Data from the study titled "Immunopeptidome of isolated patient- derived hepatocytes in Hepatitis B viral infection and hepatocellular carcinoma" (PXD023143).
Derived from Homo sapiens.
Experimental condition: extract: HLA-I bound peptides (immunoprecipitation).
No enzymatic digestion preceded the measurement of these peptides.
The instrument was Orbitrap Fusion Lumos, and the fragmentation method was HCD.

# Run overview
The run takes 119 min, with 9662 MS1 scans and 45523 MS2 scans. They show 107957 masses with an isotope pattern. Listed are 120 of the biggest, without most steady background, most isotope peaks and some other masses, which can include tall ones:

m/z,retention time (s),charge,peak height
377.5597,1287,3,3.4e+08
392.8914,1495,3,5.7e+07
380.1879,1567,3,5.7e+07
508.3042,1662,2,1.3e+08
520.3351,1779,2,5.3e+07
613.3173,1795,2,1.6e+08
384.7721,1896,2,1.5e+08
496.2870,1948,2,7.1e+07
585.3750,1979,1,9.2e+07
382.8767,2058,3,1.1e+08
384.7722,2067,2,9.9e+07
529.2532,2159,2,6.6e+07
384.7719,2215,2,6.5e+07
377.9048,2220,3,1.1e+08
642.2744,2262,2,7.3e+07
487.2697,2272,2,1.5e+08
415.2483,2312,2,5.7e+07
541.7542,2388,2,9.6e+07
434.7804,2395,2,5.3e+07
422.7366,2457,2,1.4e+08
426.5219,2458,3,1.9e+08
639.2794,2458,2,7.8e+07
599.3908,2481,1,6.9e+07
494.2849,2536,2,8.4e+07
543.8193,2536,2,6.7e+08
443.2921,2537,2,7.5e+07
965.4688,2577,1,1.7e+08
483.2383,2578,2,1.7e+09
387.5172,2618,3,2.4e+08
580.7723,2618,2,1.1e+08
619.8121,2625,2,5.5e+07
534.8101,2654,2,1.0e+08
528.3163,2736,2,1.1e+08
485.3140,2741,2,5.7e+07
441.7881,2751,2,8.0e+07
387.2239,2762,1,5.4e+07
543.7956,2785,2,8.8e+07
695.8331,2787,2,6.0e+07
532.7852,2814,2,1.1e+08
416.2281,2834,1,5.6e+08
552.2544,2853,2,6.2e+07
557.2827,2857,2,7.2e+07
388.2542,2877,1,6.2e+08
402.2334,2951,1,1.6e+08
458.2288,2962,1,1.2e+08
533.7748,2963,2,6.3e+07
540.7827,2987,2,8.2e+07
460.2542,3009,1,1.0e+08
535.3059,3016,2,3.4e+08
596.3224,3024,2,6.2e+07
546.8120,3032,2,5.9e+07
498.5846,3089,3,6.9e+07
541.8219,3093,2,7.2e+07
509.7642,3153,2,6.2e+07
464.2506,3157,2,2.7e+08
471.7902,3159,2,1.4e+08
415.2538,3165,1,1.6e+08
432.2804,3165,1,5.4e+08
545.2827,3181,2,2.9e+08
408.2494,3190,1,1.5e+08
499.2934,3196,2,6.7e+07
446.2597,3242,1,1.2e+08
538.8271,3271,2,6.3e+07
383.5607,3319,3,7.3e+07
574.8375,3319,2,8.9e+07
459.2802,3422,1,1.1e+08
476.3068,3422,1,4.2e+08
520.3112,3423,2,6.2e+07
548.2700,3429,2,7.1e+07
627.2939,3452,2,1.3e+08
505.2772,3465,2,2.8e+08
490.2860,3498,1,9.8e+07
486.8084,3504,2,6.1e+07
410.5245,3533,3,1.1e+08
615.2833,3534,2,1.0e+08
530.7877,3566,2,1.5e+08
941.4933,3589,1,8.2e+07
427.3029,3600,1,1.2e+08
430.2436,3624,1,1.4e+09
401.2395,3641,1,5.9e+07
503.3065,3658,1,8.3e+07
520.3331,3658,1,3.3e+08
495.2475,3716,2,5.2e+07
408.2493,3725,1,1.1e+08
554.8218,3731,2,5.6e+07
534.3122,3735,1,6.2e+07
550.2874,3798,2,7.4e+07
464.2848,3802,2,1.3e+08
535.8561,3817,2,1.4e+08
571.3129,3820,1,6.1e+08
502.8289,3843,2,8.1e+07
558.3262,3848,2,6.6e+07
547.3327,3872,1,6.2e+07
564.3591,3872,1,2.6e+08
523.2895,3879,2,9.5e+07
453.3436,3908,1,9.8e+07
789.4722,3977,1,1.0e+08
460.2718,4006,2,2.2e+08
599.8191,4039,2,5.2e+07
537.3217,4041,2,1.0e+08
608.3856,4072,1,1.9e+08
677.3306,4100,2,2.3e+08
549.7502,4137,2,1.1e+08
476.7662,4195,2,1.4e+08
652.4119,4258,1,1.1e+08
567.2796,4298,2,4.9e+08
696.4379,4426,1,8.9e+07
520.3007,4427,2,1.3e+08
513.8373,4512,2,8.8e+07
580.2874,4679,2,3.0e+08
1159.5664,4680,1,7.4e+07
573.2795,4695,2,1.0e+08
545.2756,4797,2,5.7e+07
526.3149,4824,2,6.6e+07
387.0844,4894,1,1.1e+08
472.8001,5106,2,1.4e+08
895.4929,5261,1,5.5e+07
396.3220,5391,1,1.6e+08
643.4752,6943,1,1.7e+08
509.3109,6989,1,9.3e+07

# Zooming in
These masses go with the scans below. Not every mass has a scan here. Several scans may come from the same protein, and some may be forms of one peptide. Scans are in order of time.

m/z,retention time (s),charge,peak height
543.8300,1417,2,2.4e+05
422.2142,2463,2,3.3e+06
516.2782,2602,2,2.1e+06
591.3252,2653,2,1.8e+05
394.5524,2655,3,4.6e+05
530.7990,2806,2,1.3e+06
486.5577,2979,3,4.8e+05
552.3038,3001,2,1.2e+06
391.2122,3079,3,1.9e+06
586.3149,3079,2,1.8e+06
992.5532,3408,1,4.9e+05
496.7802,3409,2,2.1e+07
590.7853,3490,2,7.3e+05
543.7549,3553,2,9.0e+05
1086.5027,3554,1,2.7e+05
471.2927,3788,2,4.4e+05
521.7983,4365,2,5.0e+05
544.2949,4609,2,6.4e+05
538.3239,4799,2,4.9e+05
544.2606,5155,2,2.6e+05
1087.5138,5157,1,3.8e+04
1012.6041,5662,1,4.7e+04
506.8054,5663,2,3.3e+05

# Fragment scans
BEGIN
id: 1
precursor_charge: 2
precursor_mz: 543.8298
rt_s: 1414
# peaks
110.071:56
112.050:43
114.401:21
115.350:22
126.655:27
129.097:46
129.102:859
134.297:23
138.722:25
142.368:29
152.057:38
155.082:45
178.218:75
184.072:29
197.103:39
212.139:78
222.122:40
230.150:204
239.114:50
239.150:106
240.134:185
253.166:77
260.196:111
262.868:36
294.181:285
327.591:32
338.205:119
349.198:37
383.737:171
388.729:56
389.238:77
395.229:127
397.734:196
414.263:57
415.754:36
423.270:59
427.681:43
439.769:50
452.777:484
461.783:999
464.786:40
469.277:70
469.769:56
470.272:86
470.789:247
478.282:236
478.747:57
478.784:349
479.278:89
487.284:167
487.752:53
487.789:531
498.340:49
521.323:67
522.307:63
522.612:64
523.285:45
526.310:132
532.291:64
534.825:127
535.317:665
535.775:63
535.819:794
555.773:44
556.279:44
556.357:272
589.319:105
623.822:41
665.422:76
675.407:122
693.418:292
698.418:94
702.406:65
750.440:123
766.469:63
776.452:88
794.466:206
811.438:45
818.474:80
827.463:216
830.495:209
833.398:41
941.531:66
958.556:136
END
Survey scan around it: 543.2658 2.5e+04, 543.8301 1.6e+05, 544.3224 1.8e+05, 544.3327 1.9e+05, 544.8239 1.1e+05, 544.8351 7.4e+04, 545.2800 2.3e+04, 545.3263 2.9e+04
Peak labels:
| m/z | ion |
|---|---|
| 260.196 | y_2 |
| 389.238 | y_3 |
| 589.319 | y_5 |
| 702.406 | y_6 |
| 830.495 | y_7 |
| 415.754 | y_7++ |
| 958.556 | y_8 |
| 498.340 | b_4 |
| 698.418 | b_6 |
| 827.463 | b_7 |
| 478.282 | b_8++ |
| 941.531 | y_8-NH3 |
| 239.150 | b_2-H2O |
| 240.134 | b_2-NH3 |
| 469.277 | b_8-H2O++ |
| 469.769 | b_8-NH3++ |
| 534.825 | parent-H2O++ |
| 535.317 | parent-NH3++ |
| 535.819 | parent-NH3++ M+1 |
Potential peptides:
- KQKIAEEKI, 99%

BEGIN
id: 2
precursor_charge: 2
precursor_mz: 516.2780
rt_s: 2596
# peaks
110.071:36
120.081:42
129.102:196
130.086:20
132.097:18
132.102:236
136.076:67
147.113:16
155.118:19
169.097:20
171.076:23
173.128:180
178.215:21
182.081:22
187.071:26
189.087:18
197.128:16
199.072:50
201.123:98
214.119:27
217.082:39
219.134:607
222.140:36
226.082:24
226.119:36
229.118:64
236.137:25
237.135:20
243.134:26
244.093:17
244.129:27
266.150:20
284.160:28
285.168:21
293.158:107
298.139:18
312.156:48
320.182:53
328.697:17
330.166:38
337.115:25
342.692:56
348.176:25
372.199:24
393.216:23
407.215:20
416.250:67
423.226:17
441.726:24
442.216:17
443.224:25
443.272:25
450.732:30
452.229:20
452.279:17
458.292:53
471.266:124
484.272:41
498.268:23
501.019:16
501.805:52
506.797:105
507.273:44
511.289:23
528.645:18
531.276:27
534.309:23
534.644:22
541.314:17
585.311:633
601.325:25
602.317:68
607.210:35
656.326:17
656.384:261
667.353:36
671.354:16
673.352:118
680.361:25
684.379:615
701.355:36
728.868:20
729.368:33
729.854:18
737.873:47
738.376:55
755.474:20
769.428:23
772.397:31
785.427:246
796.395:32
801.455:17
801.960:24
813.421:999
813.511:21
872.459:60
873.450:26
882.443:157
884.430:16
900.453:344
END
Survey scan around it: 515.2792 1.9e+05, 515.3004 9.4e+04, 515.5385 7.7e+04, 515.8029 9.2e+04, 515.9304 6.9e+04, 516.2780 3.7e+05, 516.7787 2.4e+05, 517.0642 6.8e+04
Peak labels:
| m/z | ion |
|---|---|
| 132.102 | y_1 |
| 219.134 | y_2 |
| 348.176 | y_3 |
| 285.168 | b_2 |
| 372.199 | b_3 |
| 471.266 | b_4 |
| 236.137 | b_4++ |
| 585.311 | b_5 |
| 293.158 | b_5++ |
| 684.379 | b_6 |
| 342.692 | b_6++ |
| 813.421 | b_7 |
| 407.215 | b_7++ |
| 900.453 | b_8 |
| 450.732 | b_8++ |
| 201.123 | y_2-H2O |
| 330.166 | y_3-H2O |
| 667.353 | b_6-NH3 |
| 796.395 | b_7-NH3 |
| 882.443 | b_8-H2O |
| 441.726 | b_8-H2O++ |
| 442.216 | b_8-NH3++ |
| 443.272 | a_4 |
| 656.384 | a_6 |
| 785.427 | a_7 |
| 872.459 | a_8 |
| 507.273 | parent-H2O++ |
| 189.087 | ES-CO internal |
| 199.072 | ES-H2O internal |
| 214.119 | VN internal |
| 217.082 | ES internal |
| 229.118 | VE internal |
Potential peptides:
- RQSVNVESI, 99%

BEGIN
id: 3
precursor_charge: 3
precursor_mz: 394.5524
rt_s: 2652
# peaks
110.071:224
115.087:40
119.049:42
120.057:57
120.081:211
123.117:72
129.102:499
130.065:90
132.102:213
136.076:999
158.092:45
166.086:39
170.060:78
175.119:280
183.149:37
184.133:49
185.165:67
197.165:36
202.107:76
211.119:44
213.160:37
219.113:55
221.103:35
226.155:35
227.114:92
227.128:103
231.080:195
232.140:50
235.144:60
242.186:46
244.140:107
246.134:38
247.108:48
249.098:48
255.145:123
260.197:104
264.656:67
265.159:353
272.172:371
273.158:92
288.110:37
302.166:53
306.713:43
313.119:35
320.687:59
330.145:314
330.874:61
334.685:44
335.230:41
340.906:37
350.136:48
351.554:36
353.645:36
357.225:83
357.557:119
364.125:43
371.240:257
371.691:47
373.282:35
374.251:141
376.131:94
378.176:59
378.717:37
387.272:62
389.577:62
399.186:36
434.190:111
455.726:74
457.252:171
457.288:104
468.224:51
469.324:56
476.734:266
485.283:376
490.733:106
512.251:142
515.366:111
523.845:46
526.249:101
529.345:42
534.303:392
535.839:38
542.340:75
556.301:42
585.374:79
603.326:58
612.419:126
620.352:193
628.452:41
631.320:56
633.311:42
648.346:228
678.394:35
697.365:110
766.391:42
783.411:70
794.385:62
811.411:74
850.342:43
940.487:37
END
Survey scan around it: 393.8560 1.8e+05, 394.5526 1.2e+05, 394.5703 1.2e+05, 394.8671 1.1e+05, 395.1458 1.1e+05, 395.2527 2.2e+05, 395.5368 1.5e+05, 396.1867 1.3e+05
Peak labels:
| m/z | ion |
|---|---|
| 175.119 | y_1 |
| 272.172 | y_2 |
| 371.240 | y_3 |
| 534.303 | y_4 |
| 697.365 | y_5 |
| 244.140 | b_2 |
| 357.225 | b_3 |
| 485.283 | b_4 |
| 648.346 | b_5 |
| 811.411 | b_6 |
| 158.092 | y_1-NH3 |
| 255.145 | y_2-NH3 |
| 227.114 | b_2-NH3 |
| 631.320 | b_5-NH3 |
| 794.385 | b_6-NH3 |
| 457.288 | a_4 |
| 620.352 | a_5 |
| 783.411 | a_6 |
| 136.076 | imm. Y |
Potential peptides:
- SRLQYYVPR, 99%

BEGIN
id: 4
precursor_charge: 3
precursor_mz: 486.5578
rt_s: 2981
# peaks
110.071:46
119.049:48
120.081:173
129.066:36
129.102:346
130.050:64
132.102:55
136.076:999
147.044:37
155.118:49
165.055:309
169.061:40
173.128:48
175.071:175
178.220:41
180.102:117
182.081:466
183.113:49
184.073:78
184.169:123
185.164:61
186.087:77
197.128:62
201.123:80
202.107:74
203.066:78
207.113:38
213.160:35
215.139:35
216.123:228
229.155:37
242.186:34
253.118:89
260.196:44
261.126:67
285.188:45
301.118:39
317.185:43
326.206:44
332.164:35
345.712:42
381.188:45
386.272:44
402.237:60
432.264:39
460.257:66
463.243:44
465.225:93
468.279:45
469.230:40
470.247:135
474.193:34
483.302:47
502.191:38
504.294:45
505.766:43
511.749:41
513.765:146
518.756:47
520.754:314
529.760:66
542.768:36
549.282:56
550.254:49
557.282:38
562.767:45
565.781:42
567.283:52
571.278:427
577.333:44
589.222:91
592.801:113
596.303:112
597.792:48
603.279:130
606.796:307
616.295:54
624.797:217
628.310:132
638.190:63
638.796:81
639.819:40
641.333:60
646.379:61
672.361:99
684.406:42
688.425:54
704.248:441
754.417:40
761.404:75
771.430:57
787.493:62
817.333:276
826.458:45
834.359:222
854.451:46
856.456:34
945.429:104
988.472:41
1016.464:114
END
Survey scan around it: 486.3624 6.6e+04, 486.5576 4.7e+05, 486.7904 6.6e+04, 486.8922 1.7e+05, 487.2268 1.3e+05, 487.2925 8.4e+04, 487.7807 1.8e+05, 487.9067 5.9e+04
Peak labels:
| m/z | ion |
|---|---|
| 182.081 | y_1 |
| 253.118 | y_2 |
| 641.333 | y_5 |
| 754.417 | y_6 |
| 203.066 | b_2 |
| 474.193 | b_4 |
| 589.222 | b_5 |
| 704.248 | b_6 |
| 817.333 | b_7 |
| 945.429 | b_8 |
| 529.760 | b_9++ |
| 603.279 | b_10++ |
| 638.796 | b_11++ |
| 577.333 | y_5-CH4SO |
| 520.754 | b_9-H2O++ |
| 175.071 | a_2 |
| 465.225 | parent-CH4SO+++ |
| 332.164 | LM(+15.99)A internal |
| 460.257 | KLM(+15.99)A internal |
| 502.191 | DRDD internal |
| 136.076 | imm. Y |
Potential peptides:
- DSDRDDLKLM(+15.99)AY, 99%

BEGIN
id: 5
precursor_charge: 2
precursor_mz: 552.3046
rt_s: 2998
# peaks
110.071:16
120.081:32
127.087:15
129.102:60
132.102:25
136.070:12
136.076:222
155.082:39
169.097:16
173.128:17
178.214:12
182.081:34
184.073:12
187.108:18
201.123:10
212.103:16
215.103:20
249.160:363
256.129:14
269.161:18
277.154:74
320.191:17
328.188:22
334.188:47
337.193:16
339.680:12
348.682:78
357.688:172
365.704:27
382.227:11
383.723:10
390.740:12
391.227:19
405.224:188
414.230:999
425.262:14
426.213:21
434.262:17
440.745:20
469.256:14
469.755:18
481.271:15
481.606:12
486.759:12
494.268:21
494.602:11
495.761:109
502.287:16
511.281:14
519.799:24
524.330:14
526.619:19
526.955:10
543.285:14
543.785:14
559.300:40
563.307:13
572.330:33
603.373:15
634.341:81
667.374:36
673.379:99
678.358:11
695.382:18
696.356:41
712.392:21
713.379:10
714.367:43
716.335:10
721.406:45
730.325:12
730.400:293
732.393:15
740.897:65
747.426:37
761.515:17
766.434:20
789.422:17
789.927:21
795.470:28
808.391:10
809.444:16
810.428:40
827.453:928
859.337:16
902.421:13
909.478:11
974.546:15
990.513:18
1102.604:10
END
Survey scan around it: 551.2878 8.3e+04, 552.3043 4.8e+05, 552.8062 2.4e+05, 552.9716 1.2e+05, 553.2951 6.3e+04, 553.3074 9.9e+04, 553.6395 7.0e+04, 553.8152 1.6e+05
Peak labels:
| m/z | ion |
|---|---|
| 132.102 | y_1 |
| 269.161 | y_2 |
| 425.262 | y_3 |
| 572.330 | y_4 |
| 673.379 | y_5 |
| 337.193 | y_5++ |
| 730.400 | y_6 |
| 365.704 | y_6++ |
| 827.453 | y_7 |
| 414.230 | y_7++ |
| 990.513 | y_8 |
| 495.761 | y_8++ |
| 277.154 | b_2 |
| 486.759 | b_8++ |
| 328.188 | y_5-H2O++ |
| 712.392 | y_6-H2O |
| 713.379 | y_6-NH3 |
| 809.444 | y_7-H2O |
| 810.428 | y_7-NH3 |
| 405.224 | y_7-H2O++ |
| 249.160 | a_2 |
| 543.785 | parent-NH3++ |
| 127.087 | PG-CO internal |
| 155.082 | PG internal |
| 256.129 | PGT internal |
| 559.300 | PGTFR internal |
| 696.356 | PGTFRH internal |
| 110.071 | imm. H |
| 120.081 | imm. F |
| 136.076 | imm. Y |
Potential peptides:
- IYPGTFRHL, 99%

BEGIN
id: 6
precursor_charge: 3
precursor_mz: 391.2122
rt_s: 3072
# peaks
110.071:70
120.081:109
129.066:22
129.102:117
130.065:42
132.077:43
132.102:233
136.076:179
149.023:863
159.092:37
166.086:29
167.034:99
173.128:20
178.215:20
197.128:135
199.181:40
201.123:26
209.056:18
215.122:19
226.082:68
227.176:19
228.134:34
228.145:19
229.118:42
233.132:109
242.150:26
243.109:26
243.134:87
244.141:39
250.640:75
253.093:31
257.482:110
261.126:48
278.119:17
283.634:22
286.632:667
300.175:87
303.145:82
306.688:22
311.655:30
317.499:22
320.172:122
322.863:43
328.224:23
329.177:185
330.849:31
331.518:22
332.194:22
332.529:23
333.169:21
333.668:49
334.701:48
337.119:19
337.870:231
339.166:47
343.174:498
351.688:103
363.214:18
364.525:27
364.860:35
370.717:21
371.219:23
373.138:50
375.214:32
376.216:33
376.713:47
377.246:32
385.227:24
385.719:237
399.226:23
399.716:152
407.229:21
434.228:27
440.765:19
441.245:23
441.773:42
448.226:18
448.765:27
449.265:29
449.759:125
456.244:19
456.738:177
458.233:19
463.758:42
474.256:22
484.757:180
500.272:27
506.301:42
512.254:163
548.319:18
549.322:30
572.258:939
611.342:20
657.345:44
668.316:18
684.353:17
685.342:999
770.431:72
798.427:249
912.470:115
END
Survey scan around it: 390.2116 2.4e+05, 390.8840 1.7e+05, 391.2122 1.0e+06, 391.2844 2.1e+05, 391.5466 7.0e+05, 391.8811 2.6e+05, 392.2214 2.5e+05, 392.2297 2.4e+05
Peak labels:
| m/z | ion |
|---|---|
| 132.102 | y_1 |
| 320.172 | b_2 |
| 229.118 | b_3++ |
| 572.258 | b_4 |
| 286.632 | b_4++ |
| 685.342 | b_5 |
| 343.174 | b_5++ |
| 798.427 | b_6 |
| 399.716 | b_6++ |
| 912.470 | b_7 |
| 456.738 | b_7++ |
| 242.150 | y_2-H2O |
| 243.134 | y_2-NH3 |
| 303.145 | b_2-NH3 |
| 278.119 | b_4-NH3++ |
| 668.316 | b_5-NH3 |
| 448.226 | b_7-NH3++ |
| 512.254 | b_8-NH3++ |
| 657.345 | a_5 |
| 770.431 | a_6 |
| 199.181 | LI-CO internal |
| 227.176 | LI internal |
| 228.134 | IN internal |
| 243.109 | NQ internal |
| 253.093 | HD internal |
| 456.244 | DLIN internal |
| 110.071 | imm. H |
| 136.076 | imm. Y |
Potential peptides:
- YRHDLINQL, 99%

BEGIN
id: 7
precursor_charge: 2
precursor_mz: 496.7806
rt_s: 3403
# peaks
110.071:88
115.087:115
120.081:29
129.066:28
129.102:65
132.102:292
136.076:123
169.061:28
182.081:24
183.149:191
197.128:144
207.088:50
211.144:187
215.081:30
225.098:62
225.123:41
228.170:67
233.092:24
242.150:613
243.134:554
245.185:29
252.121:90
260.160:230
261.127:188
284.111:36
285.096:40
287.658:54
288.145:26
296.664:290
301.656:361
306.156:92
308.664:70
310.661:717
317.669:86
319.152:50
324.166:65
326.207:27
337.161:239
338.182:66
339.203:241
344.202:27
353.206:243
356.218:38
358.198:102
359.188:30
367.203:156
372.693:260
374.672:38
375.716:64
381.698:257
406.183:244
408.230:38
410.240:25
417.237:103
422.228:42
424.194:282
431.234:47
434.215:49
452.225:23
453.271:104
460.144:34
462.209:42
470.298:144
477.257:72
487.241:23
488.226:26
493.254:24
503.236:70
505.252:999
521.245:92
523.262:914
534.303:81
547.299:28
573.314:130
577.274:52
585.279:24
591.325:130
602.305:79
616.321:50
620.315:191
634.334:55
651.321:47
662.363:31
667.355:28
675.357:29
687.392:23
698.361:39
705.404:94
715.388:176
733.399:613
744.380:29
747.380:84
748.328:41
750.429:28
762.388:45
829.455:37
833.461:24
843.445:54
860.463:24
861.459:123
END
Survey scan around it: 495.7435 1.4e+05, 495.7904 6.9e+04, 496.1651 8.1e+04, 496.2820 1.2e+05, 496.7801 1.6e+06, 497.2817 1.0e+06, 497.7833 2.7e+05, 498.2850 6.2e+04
Peak labels:
| m/z | ion |
|---|---|
| 132.102 | y_1 |
| 260.160 | y_2 |
| 470.298 | y_4 |
| 337.161 | b_3 |
| 424.194 | b_4 |
| 523.262 | b_5 |
| 620.315 | b_6 |
| 310.661 | b_6++ |
| 733.399 | b_7 |
| 367.203 | b_7++ |
| 861.459 | b_8 |
| 431.234 | b_8++ |
| 242.150 | y_2-H2O |
| 243.134 | y_2-NH3 |
| 356.218 | y_3-NH3 |
| 453.271 | y_4-NH3 |
| 319.152 | b_3-H2O |
| 406.183 | b_4-H2O |
| 505.252 | b_5-H2O |
| 602.305 | b_6-H2O |
| 301.656 | b_6-H2O++ |
| 715.388 | b_7-H2O |
| 358.198 | b_7-H2O++ |
| 843.445 | b_8-H2O |
| 422.228 | b_8-H2O++ |
| 705.404 | a_7 |
| 833.461 | a_8 |
| 183.149 | PL-CO internal |
| 197.128 | VP internal |
| 207.088 | HS-H2O internal |
| 211.144 | PL internal |
| 225.098 | HS internal |
| 306.156 | HSV-H2O internal |
| 324.166 | HSV internal |
| 339.203 | PLQ internal |
| 452.225 | QHSV internal |
| 110.071 | imm. H |
Potential peptides:
- AQHSVPLQL, 99%

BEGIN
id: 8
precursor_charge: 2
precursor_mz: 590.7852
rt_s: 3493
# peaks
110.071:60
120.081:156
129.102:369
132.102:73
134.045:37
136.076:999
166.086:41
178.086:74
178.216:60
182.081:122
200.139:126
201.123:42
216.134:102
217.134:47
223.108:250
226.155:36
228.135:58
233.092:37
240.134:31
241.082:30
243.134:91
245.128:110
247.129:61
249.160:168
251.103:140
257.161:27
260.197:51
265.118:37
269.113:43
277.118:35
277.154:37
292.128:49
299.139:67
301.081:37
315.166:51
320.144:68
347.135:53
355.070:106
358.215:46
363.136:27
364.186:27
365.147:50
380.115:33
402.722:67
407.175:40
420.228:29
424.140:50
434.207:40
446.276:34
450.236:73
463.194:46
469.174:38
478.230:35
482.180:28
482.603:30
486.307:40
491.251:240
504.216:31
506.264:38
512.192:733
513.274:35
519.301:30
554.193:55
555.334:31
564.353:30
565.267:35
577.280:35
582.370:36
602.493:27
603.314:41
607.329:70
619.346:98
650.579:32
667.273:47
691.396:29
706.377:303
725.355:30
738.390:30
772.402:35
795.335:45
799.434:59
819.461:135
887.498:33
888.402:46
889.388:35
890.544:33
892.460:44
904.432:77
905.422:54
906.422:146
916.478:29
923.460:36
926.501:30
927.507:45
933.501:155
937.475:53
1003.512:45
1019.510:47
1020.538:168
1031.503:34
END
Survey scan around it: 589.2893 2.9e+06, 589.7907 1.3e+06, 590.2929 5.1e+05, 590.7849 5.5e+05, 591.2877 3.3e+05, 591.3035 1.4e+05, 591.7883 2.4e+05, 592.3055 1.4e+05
Peak labels: -
Potential peptides: no peptide assigned

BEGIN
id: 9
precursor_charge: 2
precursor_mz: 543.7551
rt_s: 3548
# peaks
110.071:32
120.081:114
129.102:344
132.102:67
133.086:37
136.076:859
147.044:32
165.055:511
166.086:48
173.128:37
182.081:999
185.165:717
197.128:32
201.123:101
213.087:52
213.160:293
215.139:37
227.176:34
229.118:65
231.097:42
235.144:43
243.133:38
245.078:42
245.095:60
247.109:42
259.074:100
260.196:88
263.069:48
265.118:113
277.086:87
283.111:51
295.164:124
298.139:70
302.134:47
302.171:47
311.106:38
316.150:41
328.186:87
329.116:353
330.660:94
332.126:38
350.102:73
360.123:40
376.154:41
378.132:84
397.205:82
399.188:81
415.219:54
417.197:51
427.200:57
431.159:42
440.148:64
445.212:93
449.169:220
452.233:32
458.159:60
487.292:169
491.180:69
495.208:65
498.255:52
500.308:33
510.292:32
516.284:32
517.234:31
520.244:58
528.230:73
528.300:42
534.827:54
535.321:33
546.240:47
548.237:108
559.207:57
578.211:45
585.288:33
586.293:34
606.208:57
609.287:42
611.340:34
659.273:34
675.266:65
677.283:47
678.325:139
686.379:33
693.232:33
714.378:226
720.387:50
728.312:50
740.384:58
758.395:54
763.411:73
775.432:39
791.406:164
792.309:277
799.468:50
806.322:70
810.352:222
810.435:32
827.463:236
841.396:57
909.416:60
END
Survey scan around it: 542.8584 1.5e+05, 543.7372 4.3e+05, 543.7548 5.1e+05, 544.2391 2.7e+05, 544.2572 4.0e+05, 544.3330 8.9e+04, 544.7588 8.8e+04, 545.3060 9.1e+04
Peak labels:
| m/z | ion |
|---|---|
| 182.081 | y_1 |
| 329.116 | y_2 |
| 458.159 | y_3 |
| 559.207 | y_4 |
| 213.160 | b_2 |
| 328.186 | b_3 |
| 415.219 | b_4 |
| 528.300 | b_5 |
| 758.395 | b_7 |
| 265.118 | y_2-CH4SO |
| 311.106 | y_2-H2O |
| 440.148 | y_3-H2O |
| 495.208 | y_4-CH4SO |
| 810.352 | y_7-CH4SO |
| 909.416 | y_8-CH4SO |
| 397.205 | b_4-H2O |
| 510.292 | b_5-H2O |
| 611.340 | b_6-H2O |
| 740.384 | b_7-H2O |
| 185.165 | a_2 |
| 500.308 | a_5 |
| 298.139 | DSL-H2O internal |
| 302.171 | SLT internal |
| 316.150 | DSL internal |
| 360.123 | TEM(+15.99)-H2O internal |
| 378.132 | TEM(+15.99) internal |
| 417.197 | DSLT internal |
| 136.076 | imm. Y |
Potential peptides:
- IVDSLTEM(+15.99)Y, 99%
Likely interfering peptide: VSDM(+15.99)VEDLY/2 at m/z 543.74, with y_2 295.164, b_3 302.134, b_4 449.169, b_5 548.237, b_6 677.283, b_7 792.309

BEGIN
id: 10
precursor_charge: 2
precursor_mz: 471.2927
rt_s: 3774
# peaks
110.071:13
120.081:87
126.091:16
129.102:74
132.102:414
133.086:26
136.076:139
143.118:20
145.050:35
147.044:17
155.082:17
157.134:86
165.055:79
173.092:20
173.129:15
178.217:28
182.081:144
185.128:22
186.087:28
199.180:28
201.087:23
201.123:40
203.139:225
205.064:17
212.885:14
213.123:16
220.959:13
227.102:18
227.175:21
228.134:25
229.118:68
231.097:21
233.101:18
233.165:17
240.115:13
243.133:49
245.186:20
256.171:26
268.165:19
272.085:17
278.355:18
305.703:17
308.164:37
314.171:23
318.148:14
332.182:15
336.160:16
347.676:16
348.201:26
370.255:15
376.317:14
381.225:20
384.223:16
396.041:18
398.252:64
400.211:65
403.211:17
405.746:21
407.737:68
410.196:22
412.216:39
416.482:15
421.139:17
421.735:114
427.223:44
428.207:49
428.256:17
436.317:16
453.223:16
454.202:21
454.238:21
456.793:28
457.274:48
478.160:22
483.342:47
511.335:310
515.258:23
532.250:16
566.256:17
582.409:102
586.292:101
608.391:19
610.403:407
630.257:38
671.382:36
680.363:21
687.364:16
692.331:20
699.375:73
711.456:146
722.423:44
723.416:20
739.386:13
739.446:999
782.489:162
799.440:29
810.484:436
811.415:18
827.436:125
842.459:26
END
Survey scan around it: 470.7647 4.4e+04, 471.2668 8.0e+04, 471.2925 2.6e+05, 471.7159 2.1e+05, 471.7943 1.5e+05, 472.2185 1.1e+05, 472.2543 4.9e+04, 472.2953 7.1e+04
Peak labels:
| m/z | ion |
|---|---|
| 132.102 | y_1 |
| 203.139 | y_2 |
| 332.182 | y_3 |
| 398.252 | b_3 |
| 511.335 | b_4 |
| 256.171 | b_4++ |
| 610.403 | b_5 |
| 305.703 | b_5++ |
| 739.446 | b_6 |
| 810.484 | b_7 |
| 405.746 | b_7++ |
| 185.128 | y_2-H2O |
| 314.171 | y_3-H2O |
| 381.225 | b_3-NH3 |
| 722.423 | b_6-NH3 |
| 370.255 | a_3 |
| 483.342 | a_4 |
| 582.409 | a_5 |
| 782.489 | a_7 |
| 173.092 | EA-CO internal |
| 199.180 | LL-CO internal |
| 201.087 | EA internal |
| 201.123 | VE-CO internal |
| 227.175 | LL internal |
| 229.118 | VE internal |
Potential peptides:
- RQLLVEAI, 60%
- LQRLVEAL, 25%
- something else, 15%
Different peptides fit this precursor.

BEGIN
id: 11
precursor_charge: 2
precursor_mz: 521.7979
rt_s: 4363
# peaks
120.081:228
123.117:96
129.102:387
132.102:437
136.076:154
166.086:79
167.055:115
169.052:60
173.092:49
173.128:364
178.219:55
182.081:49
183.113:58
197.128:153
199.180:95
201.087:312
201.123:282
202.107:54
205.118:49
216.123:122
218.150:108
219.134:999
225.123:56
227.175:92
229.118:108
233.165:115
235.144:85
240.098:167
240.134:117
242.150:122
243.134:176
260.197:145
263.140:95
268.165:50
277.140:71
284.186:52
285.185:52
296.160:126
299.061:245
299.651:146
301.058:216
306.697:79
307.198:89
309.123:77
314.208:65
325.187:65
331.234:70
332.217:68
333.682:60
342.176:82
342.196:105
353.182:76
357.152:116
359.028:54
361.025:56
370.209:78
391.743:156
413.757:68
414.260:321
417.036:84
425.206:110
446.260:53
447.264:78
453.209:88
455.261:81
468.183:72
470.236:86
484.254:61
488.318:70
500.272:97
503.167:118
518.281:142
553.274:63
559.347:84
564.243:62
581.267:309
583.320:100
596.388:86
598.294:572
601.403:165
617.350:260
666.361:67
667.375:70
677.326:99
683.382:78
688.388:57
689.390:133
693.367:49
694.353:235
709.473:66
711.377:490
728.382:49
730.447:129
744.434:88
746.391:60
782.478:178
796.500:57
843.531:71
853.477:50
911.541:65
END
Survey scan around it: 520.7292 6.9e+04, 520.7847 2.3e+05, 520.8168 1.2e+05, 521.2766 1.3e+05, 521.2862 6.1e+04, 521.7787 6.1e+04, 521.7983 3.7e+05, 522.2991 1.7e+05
Peak labels:
| m/z | ion |
|---|---|
| 132.102 | y_1 |
| 219.134 | y_2 |
| 332.217 | y_3 |
| 559.347 | y_5 |
| 242.150 | b_2 |
| 370.209 | b_3 |
| 484.254 | b_4 |
| 598.294 | b_5 |
| 711.377 | b_6 |
| 201.123 | y_2-H2O |
| 314.208 | y_3-H2O |
| 225.123 | b_2-NH3 |
| 353.182 | b_3-NH3 |
| 581.267 | b_5-NH3 |
| 693.367 | b_6-H2O |
| 694.353 | b_6-NH3 |
| 683.382 | a_6 |
| 342.176 | NNI internal |
| 357.152 | QNN internal |
| 455.261 | NNIL internal |
| 470.236 | QNNI internal |
Potential peptides:
- IQQNNILSI, 99%

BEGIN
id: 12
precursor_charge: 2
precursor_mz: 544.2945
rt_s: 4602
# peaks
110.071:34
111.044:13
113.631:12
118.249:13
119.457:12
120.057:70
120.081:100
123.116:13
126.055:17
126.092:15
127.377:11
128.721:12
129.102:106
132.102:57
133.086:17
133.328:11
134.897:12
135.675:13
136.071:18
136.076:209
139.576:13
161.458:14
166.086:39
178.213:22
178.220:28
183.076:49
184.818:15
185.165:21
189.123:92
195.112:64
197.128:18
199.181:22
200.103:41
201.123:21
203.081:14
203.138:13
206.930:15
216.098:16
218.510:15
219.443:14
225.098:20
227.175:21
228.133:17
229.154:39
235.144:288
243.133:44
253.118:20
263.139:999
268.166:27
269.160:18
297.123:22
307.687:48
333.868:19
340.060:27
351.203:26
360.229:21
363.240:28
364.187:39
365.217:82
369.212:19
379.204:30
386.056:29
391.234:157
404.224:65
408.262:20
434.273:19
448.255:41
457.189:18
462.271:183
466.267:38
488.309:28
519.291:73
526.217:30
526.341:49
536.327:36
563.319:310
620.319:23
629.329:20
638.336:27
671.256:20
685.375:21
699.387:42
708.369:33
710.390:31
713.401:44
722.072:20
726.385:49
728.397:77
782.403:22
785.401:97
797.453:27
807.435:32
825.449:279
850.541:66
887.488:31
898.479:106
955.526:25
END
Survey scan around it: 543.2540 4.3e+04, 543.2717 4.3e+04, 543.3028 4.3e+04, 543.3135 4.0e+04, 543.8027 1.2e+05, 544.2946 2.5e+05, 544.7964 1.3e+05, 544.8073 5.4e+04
Peak labels:
| m/z | ion |
|---|---|
| 166.086 | y_1 |
| 364.187 | y_3 |
| 728.397 | y_7 |
| 263.139 | b_2 |
| 825.449 | b_8 |
| 710.390 | y_7-H2O |
| 807.435 | b_8-H2O |
| 235.144 | a_2 |
| 797.453 | a_8 |
| 268.166 | PVA internal |
| 365.217 | PPVA internal |
| 369.212 | PVAT internal |
| 391.234 | VPPP internal |
| 462.271 | PPPVA internal |
| 466.267 | PPVAT internal |
| 563.319 | PPPVAT internal |
| 120.081 | imm. F |
| 136.076 | imm. Y |
Potential peptides:
- YVPPPVATPF, 90%

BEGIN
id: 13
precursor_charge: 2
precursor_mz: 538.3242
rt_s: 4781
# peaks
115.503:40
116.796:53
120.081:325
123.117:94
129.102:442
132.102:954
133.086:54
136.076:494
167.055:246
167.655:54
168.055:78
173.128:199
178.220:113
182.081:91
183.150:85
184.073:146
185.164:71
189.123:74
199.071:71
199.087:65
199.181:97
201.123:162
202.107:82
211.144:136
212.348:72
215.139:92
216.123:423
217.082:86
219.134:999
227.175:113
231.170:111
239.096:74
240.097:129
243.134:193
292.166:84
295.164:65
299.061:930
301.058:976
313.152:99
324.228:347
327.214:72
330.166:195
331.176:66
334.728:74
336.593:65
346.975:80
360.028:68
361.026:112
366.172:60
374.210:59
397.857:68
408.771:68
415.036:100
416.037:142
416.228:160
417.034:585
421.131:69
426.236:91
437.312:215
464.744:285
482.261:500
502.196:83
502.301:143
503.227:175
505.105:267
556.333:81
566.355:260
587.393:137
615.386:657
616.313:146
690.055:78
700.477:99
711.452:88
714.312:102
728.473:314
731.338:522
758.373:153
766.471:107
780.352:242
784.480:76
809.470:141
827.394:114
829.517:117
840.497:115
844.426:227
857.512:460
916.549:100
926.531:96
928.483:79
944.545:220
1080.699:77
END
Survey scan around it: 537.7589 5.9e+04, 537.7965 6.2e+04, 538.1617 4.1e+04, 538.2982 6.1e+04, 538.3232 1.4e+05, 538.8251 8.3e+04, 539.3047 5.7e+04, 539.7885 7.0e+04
Peak labels:
| m/z | ion |
|---|---|
| 132.102 | y_1 |
| 219.134 | y_2 |
| 784.480 | y_7 |
| 292.166 | b_2 |
| 502.301 | b_4 |
| 615.386 | b_5 |
| 728.473 | b_6 |
| 857.512 | b_7 |
| 944.545 | b_8 |
| 201.123 | y_2-H2O |
| 330.166 | y_3-H2O |
| 556.333 | y_5-H2O |
| 766.471 | y_7-H2O |
| 926.531 | b_8-H2O |
| 587.393 | a_5 |
| 700.477 | a_6 |
| 829.517 | a_7 |
| 916.549 | a_8 |
| 324.228 | PLL internal |
| 374.210 | YPL internal |
| 437.312 | PLLL internal |
| 566.355 | PLLLE internal |
| 136.076 | imm. Y |
Potential peptides:
- KYPLLLESI, 99%

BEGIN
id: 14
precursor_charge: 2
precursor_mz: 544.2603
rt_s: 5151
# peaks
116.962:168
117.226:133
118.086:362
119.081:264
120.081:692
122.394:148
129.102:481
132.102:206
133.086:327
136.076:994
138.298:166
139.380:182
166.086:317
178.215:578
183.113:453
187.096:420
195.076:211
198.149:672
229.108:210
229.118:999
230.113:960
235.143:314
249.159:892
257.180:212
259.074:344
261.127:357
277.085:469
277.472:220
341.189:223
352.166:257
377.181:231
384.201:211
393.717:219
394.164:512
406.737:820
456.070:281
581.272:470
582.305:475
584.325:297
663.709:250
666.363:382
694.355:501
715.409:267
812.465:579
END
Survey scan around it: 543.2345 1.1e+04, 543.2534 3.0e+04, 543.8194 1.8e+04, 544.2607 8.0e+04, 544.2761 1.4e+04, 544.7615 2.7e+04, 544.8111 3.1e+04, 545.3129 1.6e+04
Peak labels:
| m/z | ion |
|---|---|
| 118.086 | y_1 |
| 394.164 | y_3 |
| 230.113 | b_2 |
| 377.181 | b_3 |
| 581.272 | b_5 |
| 694.355 | b_6 |
| 229.118 | y_2-H2O |
| 666.363 | a_6 |
| 352.166 | FGF internal |
| 120.081 | imm. F |
Potential peptides:
- TQFGFLM(+15.99)EV, 99%

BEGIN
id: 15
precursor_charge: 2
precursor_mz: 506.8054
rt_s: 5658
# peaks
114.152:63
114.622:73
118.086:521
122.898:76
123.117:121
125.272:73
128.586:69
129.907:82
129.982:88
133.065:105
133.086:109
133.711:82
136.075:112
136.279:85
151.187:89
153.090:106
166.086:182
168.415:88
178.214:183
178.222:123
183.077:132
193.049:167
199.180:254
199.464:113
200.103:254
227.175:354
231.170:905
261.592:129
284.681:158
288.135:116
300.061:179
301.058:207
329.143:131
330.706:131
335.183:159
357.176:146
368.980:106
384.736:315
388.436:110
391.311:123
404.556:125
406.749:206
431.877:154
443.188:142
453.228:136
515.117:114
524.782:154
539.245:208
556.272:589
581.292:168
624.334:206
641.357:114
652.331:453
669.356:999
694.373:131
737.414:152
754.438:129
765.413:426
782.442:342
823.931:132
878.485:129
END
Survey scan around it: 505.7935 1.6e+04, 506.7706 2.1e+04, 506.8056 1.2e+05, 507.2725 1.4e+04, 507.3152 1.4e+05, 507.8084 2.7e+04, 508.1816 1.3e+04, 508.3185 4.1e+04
Peak labels:
| m/z | ion |
|---|---|
| 118.086 | y_1 |
| 231.170 | y_2 |
| 200.103 | b_2 |
| 329.143 | b_3 |
| 443.188 | b_4 |
| 556.272 | b_5 |
| 669.356 | b_6 |
| 782.442 | b_7 |
| 183.077 | b_2-NH3 |
| 539.245 | b_5-NH3 |
| 652.331 | b_6-NH3 |
| 765.413 | b_7-NH3 |
| 641.357 | a_6 |
| 199.180 | LL-CO internal |
| 227.175 | LL internal |
| 357.176 | ENL internal |
Potential peptides:
- AQENLLLLV, 99%

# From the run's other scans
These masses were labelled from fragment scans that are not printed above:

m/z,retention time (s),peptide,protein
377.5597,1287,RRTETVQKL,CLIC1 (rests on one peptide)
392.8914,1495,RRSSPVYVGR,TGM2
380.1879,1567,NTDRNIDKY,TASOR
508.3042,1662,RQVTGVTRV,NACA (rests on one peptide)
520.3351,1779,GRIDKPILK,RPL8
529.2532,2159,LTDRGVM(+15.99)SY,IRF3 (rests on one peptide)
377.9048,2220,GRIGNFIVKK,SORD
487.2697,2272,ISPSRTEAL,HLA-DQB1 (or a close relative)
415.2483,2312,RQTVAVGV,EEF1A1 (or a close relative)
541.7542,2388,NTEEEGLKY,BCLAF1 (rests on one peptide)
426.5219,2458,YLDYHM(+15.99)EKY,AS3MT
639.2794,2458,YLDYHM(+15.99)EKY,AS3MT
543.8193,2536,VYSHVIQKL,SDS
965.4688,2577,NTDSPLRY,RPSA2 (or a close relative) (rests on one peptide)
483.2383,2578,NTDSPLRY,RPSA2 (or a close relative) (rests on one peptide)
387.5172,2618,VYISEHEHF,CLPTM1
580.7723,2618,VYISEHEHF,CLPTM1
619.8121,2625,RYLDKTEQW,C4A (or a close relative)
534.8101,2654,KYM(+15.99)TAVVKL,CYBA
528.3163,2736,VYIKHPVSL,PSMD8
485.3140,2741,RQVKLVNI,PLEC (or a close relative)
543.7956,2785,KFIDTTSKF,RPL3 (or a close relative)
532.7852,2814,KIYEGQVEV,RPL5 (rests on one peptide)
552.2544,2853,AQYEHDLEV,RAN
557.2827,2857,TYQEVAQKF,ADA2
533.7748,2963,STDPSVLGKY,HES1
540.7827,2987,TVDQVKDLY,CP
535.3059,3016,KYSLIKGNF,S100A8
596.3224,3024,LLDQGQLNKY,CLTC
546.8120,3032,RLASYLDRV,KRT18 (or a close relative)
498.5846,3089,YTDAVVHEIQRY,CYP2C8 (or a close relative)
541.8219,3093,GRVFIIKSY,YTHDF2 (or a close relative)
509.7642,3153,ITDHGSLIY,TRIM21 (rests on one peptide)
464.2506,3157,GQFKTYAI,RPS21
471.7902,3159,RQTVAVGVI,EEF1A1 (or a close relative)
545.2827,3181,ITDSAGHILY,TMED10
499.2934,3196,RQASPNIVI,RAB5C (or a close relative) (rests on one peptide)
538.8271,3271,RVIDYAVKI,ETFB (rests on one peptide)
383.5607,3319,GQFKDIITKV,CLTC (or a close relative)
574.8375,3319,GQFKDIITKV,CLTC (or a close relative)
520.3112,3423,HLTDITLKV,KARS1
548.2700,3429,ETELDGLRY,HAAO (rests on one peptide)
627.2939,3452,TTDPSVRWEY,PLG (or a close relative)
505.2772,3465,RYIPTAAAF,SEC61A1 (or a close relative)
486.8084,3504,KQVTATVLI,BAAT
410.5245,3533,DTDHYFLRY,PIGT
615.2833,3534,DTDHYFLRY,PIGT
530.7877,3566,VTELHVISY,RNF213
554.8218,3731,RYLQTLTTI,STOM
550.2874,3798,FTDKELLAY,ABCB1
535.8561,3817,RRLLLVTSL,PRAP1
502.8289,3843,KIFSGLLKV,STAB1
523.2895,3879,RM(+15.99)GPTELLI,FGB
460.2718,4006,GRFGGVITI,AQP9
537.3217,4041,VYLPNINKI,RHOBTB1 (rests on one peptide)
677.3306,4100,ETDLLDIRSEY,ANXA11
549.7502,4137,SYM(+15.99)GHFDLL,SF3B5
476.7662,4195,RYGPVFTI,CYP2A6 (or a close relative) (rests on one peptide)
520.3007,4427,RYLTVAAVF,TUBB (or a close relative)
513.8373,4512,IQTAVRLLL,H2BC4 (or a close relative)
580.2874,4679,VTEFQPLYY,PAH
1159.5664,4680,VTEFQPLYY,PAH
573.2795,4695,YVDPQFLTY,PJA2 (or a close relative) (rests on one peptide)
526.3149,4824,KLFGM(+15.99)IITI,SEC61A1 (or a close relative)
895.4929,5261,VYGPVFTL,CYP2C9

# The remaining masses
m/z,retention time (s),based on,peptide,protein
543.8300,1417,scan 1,KQKIAEEKI,PFDN1
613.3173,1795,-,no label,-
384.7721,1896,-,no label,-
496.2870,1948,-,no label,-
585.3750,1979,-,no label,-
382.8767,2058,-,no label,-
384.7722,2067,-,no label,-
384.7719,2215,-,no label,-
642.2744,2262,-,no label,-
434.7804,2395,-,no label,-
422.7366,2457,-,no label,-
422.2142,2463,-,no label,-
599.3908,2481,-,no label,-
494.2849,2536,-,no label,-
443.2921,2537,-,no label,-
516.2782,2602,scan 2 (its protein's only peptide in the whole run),RQSVNVESI,PAG1 (rests on one peptide)
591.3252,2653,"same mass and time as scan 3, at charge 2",SRLQYYVPR,USP9X
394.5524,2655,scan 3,SRLQYYVPR,USP9X
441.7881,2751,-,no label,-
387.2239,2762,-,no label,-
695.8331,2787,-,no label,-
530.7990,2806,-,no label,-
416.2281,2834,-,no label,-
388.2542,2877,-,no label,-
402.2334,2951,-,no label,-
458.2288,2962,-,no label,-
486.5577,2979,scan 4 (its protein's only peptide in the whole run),DSDRDDLKLM(+15.99)AY,PAXIP1 (rests on one peptide)
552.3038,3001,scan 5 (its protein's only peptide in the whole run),IYPGTFRHL,RTN4RL2 (rests on one peptide)
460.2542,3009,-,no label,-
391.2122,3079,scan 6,YRHDLINQL,USP9X (or a close relative)
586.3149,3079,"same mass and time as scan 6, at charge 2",YRHDLINQL,USP9X (or a close relative)
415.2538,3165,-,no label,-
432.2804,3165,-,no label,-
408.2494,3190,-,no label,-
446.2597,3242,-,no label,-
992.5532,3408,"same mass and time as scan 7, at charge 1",AQHSVPLQL,TRADD
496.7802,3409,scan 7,AQHSVPLQL,TRADD
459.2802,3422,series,"likely a PEG-type polymer or detergent, one of a series with steps of C2H4O",-
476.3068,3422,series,"likely a PEG-type polymer or detergent, one of a series with steps of C2H4O",-
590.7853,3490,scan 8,no label,-
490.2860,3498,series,"likely a PEG-type polymer or detergent, one of a series with steps of C2H4O",-
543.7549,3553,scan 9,IVDSLTEM(+15.99)Y,USP9X
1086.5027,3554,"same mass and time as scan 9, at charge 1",IVDSLTEM(+15.99)Y,USP9X
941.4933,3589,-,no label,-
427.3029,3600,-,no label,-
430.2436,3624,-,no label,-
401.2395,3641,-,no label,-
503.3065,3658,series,"likely a PEG-type polymer or detergent, one of a series with steps of C2H4O",-
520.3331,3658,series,"likely a PEG-type polymer or detergent, one of a series with steps of C2H4O",-
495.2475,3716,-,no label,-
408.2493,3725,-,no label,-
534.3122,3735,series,"likely a PEG-type polymer or detergent, one of a series with steps of C2H4O",-
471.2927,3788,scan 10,RQLLVEAI (uncertain),-
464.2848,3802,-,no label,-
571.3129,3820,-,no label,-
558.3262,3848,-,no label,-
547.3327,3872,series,"likely a PEG-type polymer or detergent, one of a series with steps of C2H4O",-
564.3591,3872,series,"likely a PEG-type polymer or detergent, one of a series with steps of C2H4O",-
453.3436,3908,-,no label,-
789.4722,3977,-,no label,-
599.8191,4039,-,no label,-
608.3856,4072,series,"likely a PEG-type polymer or detergent, one of a series with steps of C2H4O",-
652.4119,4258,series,"likely a PEG-type polymer or detergent, one of a series with steps of C2H4O",-
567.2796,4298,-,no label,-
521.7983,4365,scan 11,IQQNNILSI,USP9X (or a close relative)
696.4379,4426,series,"likely a PEG-type polymer or detergent, one of a series with steps of C2H4O",-
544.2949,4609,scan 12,YVPPPVATPF,ZYX
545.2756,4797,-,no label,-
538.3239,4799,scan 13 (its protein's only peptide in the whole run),KYPLLLESI,ARHGEF11 (rests on one peptide)
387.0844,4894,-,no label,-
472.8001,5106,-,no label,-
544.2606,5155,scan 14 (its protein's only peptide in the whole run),TQFGFLM(+15.99)EV,CARD6 (rests on one peptide)
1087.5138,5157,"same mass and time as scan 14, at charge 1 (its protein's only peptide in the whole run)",TQFGFLM(+15.99)EV,CARD6 (rests on one peptide)
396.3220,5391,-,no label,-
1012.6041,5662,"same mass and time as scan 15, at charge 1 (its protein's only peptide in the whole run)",AQENLLLLV,FHIP2B (rests on one peptide)
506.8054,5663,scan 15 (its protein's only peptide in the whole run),AQENLLLLV,FHIP2B (rests on one peptide)
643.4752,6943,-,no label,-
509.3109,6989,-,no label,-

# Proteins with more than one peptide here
- Scans 3, 6, 9 and 11: 4 peptides of Ubiquitin carboxyl-terminal hydrolase 9X (USP9X, Q93008). These scans cover residues 390-398, 598-606, 1519-1527 and 1657-1665 of its 2554 residues. 2 of the peptides could also come from a close relative.